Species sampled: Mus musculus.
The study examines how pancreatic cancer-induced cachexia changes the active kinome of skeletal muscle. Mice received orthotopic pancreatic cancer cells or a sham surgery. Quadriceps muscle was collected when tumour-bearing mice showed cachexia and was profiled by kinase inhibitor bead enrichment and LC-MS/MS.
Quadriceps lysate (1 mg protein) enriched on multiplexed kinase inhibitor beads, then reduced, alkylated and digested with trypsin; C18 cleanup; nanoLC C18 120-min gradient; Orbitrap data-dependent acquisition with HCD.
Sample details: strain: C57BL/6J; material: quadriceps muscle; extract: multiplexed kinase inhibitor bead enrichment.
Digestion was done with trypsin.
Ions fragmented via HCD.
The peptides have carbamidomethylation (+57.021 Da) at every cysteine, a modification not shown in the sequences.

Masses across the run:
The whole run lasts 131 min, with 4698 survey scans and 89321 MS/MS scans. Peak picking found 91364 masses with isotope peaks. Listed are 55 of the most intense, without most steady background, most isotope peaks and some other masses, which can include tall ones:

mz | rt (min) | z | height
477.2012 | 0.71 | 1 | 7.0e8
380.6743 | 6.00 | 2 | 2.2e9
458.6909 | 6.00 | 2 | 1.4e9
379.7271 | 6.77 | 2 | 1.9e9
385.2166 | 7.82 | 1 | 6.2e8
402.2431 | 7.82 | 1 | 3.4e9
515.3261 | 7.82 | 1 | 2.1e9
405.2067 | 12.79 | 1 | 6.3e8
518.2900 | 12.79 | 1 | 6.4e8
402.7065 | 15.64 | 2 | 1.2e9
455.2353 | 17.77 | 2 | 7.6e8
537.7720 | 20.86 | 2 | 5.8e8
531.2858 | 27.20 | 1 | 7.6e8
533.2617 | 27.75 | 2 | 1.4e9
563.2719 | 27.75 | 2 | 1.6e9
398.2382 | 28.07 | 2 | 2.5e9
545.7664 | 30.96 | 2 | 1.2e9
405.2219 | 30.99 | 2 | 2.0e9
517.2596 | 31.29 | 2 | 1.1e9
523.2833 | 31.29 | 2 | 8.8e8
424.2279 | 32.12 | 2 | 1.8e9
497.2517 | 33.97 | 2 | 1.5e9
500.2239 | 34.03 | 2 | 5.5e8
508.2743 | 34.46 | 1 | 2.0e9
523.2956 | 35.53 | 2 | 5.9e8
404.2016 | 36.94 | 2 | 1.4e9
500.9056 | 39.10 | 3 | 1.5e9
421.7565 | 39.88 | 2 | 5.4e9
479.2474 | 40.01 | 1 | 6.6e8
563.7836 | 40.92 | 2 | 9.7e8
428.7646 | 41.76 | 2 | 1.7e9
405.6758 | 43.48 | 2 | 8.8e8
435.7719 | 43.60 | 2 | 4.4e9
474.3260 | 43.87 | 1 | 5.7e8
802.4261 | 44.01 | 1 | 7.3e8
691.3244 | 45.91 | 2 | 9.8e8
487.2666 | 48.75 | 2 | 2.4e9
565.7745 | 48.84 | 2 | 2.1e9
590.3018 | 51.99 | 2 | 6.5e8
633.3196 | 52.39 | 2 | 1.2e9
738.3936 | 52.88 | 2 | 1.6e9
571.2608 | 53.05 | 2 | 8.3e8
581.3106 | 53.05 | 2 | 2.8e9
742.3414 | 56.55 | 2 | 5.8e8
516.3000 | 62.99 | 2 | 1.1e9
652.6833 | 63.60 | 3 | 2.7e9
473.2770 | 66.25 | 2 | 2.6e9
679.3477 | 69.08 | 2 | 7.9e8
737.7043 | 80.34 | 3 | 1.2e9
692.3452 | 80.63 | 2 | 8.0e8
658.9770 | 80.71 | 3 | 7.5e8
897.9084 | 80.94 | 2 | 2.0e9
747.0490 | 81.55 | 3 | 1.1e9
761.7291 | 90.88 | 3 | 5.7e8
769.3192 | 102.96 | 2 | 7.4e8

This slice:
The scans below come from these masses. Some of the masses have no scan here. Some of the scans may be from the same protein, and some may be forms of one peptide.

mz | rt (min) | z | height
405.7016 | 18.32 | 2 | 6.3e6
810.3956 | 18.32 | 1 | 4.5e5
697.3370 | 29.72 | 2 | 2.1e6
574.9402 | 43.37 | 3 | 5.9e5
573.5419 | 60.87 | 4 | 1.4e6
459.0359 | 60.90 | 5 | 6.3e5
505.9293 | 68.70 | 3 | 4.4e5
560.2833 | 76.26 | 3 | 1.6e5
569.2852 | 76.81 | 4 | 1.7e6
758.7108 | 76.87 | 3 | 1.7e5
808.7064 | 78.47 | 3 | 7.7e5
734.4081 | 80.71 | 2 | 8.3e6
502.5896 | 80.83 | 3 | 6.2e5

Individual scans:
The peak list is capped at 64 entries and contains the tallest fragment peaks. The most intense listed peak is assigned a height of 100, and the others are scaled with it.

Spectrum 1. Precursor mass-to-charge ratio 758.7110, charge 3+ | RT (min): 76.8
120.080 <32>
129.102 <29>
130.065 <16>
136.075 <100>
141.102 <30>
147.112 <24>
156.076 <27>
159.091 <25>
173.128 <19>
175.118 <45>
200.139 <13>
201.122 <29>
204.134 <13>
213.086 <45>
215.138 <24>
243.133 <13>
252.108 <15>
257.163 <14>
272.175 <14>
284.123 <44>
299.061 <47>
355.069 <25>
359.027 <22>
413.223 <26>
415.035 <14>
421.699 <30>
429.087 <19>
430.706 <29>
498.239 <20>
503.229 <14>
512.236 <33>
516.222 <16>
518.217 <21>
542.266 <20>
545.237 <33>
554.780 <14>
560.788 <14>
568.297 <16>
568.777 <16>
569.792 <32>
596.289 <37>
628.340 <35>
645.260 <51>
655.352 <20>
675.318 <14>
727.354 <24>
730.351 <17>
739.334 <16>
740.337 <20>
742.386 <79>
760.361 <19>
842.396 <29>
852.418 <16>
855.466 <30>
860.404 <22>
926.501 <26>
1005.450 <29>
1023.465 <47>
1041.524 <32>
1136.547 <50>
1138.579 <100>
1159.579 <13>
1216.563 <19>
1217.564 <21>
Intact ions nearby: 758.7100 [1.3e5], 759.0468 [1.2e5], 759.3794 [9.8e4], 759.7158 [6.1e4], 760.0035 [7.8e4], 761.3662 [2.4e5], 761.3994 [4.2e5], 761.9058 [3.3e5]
Fragment matches:
136.075  Y immonium
173.128  int LS-CO
175.118  y1
201.122  int LS
213.086  int PD
215.138  int LE-CO
243.133  int LE
284.123  int PDA
413.223  y3
421.699  b7-H2O²⁺
430.706  b7²⁺
503.229  b8-H2O²⁺
512.236  b8²⁺
542.266  y4
560.788  y10-H2O²⁺
568.297  a5
568.777  b9²⁺
569.792  y10²⁺
596.289  b5
655.352  y5
742.386  y6
842.396  b7-H2O
855.466  y7
860.404  b7
926.501  y8
1005.450  b8-H2O
1023.465  b8
1041.524  y9
1136.547  b9
1138.579  y10
1216.563  b10-NH3
1217.564  b10-NH3+i
Top hit: (-17.03)-QPLHHYTYLPDALSLEHTR
Certainty: 0.99
Lower-ranked matches: nothing close
Source protein: Nebulin (Neb, A0A571BF46)

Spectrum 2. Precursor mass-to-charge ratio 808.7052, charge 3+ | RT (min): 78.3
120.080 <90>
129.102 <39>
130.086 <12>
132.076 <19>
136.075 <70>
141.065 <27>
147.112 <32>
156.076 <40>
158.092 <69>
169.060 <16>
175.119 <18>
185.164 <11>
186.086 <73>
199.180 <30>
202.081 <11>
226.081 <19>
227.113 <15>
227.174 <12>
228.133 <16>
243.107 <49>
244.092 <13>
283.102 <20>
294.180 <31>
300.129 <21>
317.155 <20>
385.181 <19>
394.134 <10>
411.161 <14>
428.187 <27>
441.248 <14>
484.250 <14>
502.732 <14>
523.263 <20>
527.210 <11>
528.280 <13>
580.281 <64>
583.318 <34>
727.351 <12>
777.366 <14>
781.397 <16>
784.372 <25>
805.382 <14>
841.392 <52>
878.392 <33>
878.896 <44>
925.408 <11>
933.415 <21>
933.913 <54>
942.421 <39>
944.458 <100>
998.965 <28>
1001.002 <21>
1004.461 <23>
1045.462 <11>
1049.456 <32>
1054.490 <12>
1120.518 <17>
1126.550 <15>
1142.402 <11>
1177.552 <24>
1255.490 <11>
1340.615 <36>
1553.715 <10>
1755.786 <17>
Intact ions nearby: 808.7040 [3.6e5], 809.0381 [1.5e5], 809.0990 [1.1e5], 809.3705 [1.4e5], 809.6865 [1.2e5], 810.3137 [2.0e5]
Fragment matches:
120.080  F immonium
129.102  y1-H2O
130.086  y1-NH3
136.075  Y immonium
147.112  y1
158.092  a2
169.060  b2-NH3
186.086  b2
202.081  int NS
243.107  int NQ
283.102  b3-NH3
294.180  y2
300.129  b3
411.161  b4-NH3
428.187  b4
441.248  y3
484.250  int NQIQ
523.263  b5-H2O
528.280  y4
777.366  y12²⁺
805.382  y6
878.392  y14²⁺
878.896  y14²⁺+i
933.415  y15-H2O²⁺
933.913  y15-NH3²⁺
942.421  y15²⁺
998.965  y16²⁺
1049.456  y8
1054.490  y17-NH3²⁺
1177.552  y9
1340.615  y10
1553.715  y12
1755.786  y14
Top hit: NANQIQSDNVYKDEYNSFFK
Certainty: 0.99
Lower-ranked matches: nothing close
Source protein: Nebulin (Neb, A0A571BF46)

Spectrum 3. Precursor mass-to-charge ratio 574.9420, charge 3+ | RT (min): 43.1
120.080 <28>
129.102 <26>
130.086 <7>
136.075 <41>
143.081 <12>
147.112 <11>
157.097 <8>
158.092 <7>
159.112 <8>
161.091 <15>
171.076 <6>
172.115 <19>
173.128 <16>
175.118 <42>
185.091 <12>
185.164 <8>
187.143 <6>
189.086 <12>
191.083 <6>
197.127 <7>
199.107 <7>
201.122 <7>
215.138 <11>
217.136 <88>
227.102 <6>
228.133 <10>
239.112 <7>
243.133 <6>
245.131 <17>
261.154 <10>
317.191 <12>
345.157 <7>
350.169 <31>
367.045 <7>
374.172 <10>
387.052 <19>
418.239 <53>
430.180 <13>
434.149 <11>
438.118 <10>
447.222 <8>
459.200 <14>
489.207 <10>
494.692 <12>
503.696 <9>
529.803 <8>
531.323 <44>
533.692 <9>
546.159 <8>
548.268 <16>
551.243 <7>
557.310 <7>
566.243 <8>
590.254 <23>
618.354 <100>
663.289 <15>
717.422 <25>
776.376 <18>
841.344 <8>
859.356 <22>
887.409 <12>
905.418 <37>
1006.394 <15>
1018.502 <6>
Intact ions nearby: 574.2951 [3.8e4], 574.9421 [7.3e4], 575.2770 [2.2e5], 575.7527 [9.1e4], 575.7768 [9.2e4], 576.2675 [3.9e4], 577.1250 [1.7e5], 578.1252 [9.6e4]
Fragment matches:
136.075  Y immonium
143.081  int AA
158.092  y1-NH3
161.091  a2
171.076  b2-H2O
173.128  int SI-CO
175.118  y1
187.143  int IT-CO
189.086  b2
197.127  int IT-H2O
199.107  int TP
201.122  int SI
215.138  int IT
239.112  int HT
317.191  y3
418.239  y4
430.180  b8²⁺
447.222  int M(+15.99)VSI
489.207  b4
494.692  b9-H2O²⁺
503.696  b9²⁺
531.323  y5
590.254  b5
618.354  y6
717.422  y7
841.344  b8-H2O
859.356  b8
1006.394  b9
1018.502  y10-H2O
Top hit: TSYHTPGDM(+15.99)VSITAAR
Certainty: 0.99
Lower-ranked matches: nothing close
Source protein: Nebulin (Neb, A0A571BF46)

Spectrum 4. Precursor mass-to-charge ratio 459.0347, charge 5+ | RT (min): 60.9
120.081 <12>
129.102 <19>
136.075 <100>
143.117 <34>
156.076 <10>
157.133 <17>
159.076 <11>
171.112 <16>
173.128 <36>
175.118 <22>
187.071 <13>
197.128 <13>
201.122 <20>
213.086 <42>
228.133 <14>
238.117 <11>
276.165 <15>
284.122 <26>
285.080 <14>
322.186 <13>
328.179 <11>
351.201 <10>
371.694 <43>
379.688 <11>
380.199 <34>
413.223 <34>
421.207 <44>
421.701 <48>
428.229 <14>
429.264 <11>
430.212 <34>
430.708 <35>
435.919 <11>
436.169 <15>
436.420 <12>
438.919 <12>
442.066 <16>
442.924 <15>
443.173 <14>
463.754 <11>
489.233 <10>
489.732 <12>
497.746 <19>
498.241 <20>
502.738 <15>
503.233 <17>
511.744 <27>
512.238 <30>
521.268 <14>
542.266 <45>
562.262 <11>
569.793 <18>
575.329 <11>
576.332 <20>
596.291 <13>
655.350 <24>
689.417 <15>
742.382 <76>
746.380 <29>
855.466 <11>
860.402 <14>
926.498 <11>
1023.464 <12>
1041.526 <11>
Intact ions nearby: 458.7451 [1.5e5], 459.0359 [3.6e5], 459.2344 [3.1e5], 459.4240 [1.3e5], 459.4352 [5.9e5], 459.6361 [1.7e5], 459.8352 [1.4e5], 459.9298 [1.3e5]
Relative to scan 1, the neutral mass is about 17.03 Da heavier. The peaks in common include that scan's y3, y4, y5, y6, y7, y8, y9 and y10²⁺.
Fragment matches:
136.075  Y immonium
159.076  int DA-CO
173.128  int LS-CO
175.118  y1
187.071  int DA
201.122  int LS
213.086  int PD
276.165  y2
284.122  int PDA
328.179  y5²⁺
371.694  y6²⁺
379.688  b6-H2O²⁺
380.199  y10³⁺
413.223  y3
430.212  b7-H2O²⁺
430.708  b7-NH3²⁺
463.754  y8²⁺
489.233  int YLPD
511.744  b8-H2O²⁺
512.238  b8-NH3²⁺
521.268  y9²⁺
542.266  y4
569.793  y10²⁺
596.291  b5-NH3
655.350  y5
742.382  y6
855.466  y7
860.402  b7-NH3
926.498  y8
1023.464  b8-NH3
1041.526  y9
Top hit: QPLHHYTYLPDALSLEHTR
Certainty: 0.99
Lower-ranked matches: nothing close
Source protein: Nebulin (Neb, A0A571BF46)

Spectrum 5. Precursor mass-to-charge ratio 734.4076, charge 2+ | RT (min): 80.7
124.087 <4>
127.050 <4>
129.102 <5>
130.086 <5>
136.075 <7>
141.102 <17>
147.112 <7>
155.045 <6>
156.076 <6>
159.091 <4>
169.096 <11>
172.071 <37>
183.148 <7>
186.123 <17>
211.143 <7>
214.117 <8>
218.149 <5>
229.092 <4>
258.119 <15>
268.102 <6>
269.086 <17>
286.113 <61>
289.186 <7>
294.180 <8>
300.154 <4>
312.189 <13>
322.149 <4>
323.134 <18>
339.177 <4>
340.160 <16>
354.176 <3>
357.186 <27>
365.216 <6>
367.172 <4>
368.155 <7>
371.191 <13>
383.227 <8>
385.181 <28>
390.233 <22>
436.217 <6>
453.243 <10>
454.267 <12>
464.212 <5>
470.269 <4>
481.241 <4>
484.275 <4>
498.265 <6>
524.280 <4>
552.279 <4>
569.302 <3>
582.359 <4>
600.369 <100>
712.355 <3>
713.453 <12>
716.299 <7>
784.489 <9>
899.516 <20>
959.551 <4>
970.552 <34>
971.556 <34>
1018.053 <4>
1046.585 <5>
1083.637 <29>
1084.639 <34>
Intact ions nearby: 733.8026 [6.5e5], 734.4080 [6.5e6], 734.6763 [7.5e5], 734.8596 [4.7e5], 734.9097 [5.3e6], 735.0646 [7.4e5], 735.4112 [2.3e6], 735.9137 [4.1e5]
Fragment matches:
129.102  y1-H2O
130.086  y1-NH3
147.112  y1
155.045  b2-NH3
172.071  b2
183.148  int IP-CO
186.123  int NV-CO
211.143  int IP
214.117  int NV
218.149  y2
229.092  int NN
258.119  a3
268.102  b3-H2O
269.086  b3-NH3
286.113  b3
289.186  y3
294.180  int PIT-H2O
300.154  int LAD
312.189  int PIT
357.186  a4
367.172  b4-H2O
368.155  b4-NH3
371.191  int LADA
383.227  int PITA
385.181  b4
390.233  y4
454.267  int PITAA
470.269  a5
481.241  b5-NH3
498.265  b5
552.279  b6-NH3
569.302  b6
582.359  y6-H2O
600.369  y6
713.453  y7
784.489  y8
899.516  y9
970.552  y10
971.556  y10+i
1083.637  y11
1084.639  y11+i
Top hit: GNNVLADAIPITAAK
Certainty: 0.99
Lower-ranked matches: nothing close
Source protein: Nebulin (Neb, A0A571BF46)

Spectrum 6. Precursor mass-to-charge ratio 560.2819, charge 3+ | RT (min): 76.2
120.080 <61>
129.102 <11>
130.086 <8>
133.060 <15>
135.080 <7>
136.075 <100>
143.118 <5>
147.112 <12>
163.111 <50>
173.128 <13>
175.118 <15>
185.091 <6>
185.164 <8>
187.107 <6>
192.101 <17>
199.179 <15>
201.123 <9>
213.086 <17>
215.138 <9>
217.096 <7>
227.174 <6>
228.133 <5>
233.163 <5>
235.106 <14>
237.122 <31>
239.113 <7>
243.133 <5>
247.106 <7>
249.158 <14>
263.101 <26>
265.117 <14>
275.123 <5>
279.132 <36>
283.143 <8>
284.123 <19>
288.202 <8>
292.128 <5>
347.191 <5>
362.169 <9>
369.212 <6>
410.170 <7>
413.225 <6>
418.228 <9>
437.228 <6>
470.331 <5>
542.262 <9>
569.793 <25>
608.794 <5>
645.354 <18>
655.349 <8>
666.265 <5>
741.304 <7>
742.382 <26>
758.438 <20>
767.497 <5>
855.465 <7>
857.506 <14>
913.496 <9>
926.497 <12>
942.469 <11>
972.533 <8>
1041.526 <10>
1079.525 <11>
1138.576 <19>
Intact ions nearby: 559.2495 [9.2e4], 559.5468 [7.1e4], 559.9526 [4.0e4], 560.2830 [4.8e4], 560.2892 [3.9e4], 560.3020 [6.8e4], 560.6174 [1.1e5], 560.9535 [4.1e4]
Compared with scan 4, the neutral mass is about 612.31 Da lighter. Shared peaks include scan 4's y3, y4, y5, y6, y7, y8, y9 and y10²⁺.
Fragment matches:
136.075  Y immonium
175.118  y1
237.122  a2
247.106  b2-H2O
265.117  b2
284.123  int PDA
410.170  b3-H2O
413.225  y3
542.262  y4
569.793  y10²⁺
655.349  y5
742.382  y6
855.465  y7
926.497  y8
1041.526  y9
1138.576  y10
Top hit: YTYLPDALSLEHTR
Certainty: 0.99
Lower-ranked matches: nothing close
Source protein: Nebulin (Neb, A0A571BF46)

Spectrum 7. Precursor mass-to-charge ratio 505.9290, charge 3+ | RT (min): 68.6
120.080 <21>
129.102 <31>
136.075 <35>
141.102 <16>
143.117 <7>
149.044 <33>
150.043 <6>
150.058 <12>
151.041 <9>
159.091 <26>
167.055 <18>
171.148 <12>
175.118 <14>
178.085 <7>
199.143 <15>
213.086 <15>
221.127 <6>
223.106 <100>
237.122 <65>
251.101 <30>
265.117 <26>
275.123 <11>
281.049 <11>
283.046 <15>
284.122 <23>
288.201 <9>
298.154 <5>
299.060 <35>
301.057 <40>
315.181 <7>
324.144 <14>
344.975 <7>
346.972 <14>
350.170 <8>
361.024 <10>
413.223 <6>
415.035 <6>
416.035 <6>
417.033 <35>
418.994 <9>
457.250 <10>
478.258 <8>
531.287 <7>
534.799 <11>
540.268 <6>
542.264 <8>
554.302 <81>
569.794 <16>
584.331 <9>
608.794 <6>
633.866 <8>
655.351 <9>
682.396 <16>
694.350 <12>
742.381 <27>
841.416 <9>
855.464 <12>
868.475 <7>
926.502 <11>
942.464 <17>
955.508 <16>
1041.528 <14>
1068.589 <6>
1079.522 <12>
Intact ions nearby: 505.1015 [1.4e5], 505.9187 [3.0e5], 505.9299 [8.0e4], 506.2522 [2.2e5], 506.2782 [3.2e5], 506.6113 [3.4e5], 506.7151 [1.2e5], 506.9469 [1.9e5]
Against scan 6, this peptide measures about 163.06 Da lighter. Shared peaks include that scan's y3, y4, y5, y6, y7, y8, y9 and y10²⁺.
Fragment matches:
136.075  Y immonium
175.118  y1
237.122  a2
265.117  b2
284.122  int PDA
413.223  y3
542.264  y4
569.794  y10²⁺
655.351  y5
742.381  y6
855.464  y7
926.502  y8
1041.528  y9
Top hit: TYLPDALSLEHTR
Certainty: 0.99
Lower-ranked matches: nothing close
Source protein: Nebulin (Neb, A0A571BF46)

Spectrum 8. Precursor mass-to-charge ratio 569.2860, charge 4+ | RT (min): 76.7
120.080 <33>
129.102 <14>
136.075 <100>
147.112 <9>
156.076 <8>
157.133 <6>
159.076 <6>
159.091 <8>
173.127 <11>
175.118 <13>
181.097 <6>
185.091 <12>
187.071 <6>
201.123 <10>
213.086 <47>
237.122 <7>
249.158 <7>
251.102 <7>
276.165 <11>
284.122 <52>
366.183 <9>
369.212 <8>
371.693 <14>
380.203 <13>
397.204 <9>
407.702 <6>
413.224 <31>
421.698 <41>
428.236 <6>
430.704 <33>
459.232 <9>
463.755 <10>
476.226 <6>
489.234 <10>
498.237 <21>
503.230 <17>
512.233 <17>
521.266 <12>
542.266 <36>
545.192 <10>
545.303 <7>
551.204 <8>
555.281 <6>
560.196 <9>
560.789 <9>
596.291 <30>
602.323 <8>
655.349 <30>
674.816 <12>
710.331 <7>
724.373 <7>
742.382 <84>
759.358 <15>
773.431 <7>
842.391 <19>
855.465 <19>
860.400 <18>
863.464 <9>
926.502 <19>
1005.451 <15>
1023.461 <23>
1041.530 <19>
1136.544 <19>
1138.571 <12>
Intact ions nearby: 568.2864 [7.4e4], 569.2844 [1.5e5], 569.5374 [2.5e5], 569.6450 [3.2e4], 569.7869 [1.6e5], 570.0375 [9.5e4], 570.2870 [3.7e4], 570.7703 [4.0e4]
Same neutral mass as scan 1, at another charge and at about the same time. Shared peaks include that scan's y3, y4, y5, y6, y7, y8, y9 and y10.
Fragment matches:
136.075  Y immonium
159.076  int DA-CO
173.127  int LS-CO
175.118  y1
181.097  a2
185.091  int PD-CO
187.071  int DA
201.123  int LS
213.086  int PD
276.165  y2
284.122  int PDA
371.693  y6²⁺
397.204  int LPDA
413.224  y3
421.698  b7-H2O²⁺
428.236  y7²⁺
430.704  b7²⁺
459.232  b4
463.755  y8²⁺
489.234  int YLPD
503.230  b8-H2O²⁺
512.233  b8²⁺
521.266  y9²⁺
542.266  y4
560.789  y10-H2O²⁺
596.291  b5
655.349  y5
674.816  b11²⁺
710.331  b12²⁺
724.373  y6-H2O
742.382  y6
759.358  b6
842.391  b7-H2O
855.465  y7
860.400  b7
926.502  y8
1005.451  b8-H2O
1023.461  b8
1041.530  y9
1136.544  b9
1138.571  y10
Top hit: (-17.03)-QPLHHYTYLPDALSLEHTR
Certainty: 0.99
Lower-ranked matches: nothing close
Source protein: Nebulin (Neb, A0A571BF46)

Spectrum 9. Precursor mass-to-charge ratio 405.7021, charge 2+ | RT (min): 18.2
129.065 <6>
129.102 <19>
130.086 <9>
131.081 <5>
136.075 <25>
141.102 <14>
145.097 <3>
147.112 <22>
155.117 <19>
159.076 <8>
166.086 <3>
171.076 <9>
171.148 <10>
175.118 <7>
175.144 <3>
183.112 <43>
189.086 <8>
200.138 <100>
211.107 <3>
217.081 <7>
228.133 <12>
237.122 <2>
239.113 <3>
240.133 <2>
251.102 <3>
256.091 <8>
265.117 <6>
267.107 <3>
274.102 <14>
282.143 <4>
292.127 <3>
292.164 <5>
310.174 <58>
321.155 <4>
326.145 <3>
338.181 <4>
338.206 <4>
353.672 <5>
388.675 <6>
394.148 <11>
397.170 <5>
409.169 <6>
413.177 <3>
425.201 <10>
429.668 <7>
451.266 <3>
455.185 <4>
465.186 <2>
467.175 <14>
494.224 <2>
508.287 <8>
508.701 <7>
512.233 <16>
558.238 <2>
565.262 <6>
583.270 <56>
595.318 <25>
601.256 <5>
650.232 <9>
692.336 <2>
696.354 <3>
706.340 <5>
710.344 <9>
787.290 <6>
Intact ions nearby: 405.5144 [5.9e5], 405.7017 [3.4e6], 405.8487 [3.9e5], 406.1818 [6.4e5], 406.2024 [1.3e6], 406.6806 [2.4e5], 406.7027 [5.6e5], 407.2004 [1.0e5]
Fragment matches:
129.102  y1-H2O
130.086  y1-NH3
131.081  int AS-CO
136.075  Y immonium
147.112  y1
159.076  int AS
200.138  a2
211.107  b2-NH3
228.133  b2
256.091  int ASD-H2O
274.102  int ASD
282.143  b3-NH3
292.164  y2-H2O
310.174  y2
425.201  y3
494.224  y4-H2O
512.233  y4
565.262  y5-H2O
583.270  y5
696.354  y6
Top hit: NIASDYK
Certainty: 0.99
Lower-ranked matches: nothing close
Source protein: Nebulin (Neb, A0A571BF46)

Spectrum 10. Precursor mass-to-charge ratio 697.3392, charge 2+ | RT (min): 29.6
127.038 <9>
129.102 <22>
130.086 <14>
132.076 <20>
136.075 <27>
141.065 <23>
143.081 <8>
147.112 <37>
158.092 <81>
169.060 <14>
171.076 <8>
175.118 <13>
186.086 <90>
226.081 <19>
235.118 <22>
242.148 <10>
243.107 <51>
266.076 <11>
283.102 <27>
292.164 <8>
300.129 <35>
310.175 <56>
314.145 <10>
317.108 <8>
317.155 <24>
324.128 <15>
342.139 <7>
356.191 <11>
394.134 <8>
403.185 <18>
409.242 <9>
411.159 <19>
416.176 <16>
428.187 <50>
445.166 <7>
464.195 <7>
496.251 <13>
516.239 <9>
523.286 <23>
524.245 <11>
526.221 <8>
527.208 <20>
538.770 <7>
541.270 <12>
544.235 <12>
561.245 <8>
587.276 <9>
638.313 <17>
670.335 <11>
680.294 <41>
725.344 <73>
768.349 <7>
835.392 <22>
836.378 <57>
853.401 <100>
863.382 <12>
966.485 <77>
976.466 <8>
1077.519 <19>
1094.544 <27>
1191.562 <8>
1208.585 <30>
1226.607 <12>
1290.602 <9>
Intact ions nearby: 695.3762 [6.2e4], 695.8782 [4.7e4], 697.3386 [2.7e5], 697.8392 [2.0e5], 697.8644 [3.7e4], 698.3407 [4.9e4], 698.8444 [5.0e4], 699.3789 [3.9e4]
Against scan 2, this peptide measures about 1030.43 Da lighter. Recurring here: scan 2's b2, b3, b4 and y1. Moved by the same mass: scan 2's y12 to 523.286 (y4 here), y14 to 725.344 (y6 here).
Fragment matches:
129.102  y1-H2O
130.086  y1-NH3
136.075  Y immonium
147.112  y1
158.092  a2
169.060  b2-NH3
186.086  b2
242.148  int QI
243.107  int NQ
283.102  b3-NH3
292.164  y2-H2O
300.129  b3
310.175  y2
314.145  int ANQ
317.108  int SDN
356.191  int NQI
409.242  y3
411.159  b4-NH3
416.176  int SDNV
428.187  b4
445.166  int QSDN
523.286  y4
524.245  b5-NH3
538.770  y9-H2O²⁺
541.270  b5
638.313  y5
725.344  y6
835.392  y7-H2O
836.378  y7-NH3
853.401  y7
966.485  y8
1077.519  y9-NH3
1094.544  y9
1191.562  y10-NH3
1208.585  y10
Top hit: NANQIQSDNVYK
Certainty: 0.99
Lower-ranked matches: nothing close
Source protein: Nebulin (Neb, A0A571BF46)

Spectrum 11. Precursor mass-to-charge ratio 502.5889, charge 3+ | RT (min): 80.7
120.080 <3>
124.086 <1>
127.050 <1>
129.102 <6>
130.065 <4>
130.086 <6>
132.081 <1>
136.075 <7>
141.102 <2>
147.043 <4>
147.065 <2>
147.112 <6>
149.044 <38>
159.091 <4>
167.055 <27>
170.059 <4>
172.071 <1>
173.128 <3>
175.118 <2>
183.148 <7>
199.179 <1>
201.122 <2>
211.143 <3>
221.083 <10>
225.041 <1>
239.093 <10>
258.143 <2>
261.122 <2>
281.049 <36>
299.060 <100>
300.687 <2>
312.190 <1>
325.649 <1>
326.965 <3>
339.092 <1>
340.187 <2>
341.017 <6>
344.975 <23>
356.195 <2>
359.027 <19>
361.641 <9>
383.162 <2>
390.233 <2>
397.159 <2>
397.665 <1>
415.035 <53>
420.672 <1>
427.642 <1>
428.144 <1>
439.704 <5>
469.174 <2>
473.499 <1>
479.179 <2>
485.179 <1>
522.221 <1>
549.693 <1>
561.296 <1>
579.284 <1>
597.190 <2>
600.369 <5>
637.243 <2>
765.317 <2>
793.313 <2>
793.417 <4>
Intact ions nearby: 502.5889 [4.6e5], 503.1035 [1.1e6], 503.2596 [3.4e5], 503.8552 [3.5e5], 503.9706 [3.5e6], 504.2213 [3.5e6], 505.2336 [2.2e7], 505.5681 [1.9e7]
Fragment matches:
129.102  y1-H2O
130.086  y1-NH3
147.112  y1
172.071  b2
201.122  y2-NH3
300.687  y6²⁺
390.233  y4
561.296  y11²⁺
600.369  y6
765.317  a8
793.313  b8
Top hit: GNNVLADAIPITAAK plus a calcium ion in place of two protons (+37.947 Da), site not determined
Certainty: 0.40
Lower-ranked matches: anything else (confidence 0.60)
Source protein: Nebulin (Neb, A0A571BF46), if the peptide is right

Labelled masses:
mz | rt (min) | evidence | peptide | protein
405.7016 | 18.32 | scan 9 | NIASDYK | Neb
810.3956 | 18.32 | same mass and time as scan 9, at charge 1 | NIASDYK | Neb
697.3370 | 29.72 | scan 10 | NANQIQSDNVYK | Neb
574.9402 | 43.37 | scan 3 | TSYHTPGDM(+15.99)VSITAAR | Neb
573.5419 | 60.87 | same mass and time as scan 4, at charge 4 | QPLHHYTYLPDALSLEHTR | Neb
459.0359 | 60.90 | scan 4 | QPLHHYTYLPDALSLEHTR | Neb
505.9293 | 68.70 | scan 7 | TYLPDALSLEHTR | Neb
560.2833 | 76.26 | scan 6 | YTYLPDALSLEHTR | Neb
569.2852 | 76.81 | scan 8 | (-17.03)-QPLHHYTYLPDALSLEHTR | Neb
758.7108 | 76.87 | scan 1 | (-17.03)-QPLHHYTYLPDALSLEHTR | Neb
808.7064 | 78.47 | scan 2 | NANQIQSDNVYKDEYNSFFK | Neb
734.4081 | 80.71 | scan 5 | GNNVLADAIPITAAK | Neb
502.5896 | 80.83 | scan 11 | GNNVLADAIPITAAK with a calcium ion in place of two protons (+37.947 Da) (unlocalised) (only a guess) | Neb, if the peptide is right

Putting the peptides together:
- Scans 1, 2, 3, 4, 5, 6, 7, 8, 9 and 10: 8 peptides of Nebulin (Neb, A0A571BF46). These scans cover residues 1302-1316, 1320-1326, 1374-1389 and 1402-1440 of its 7488 residues. Scan 11 may belong here too.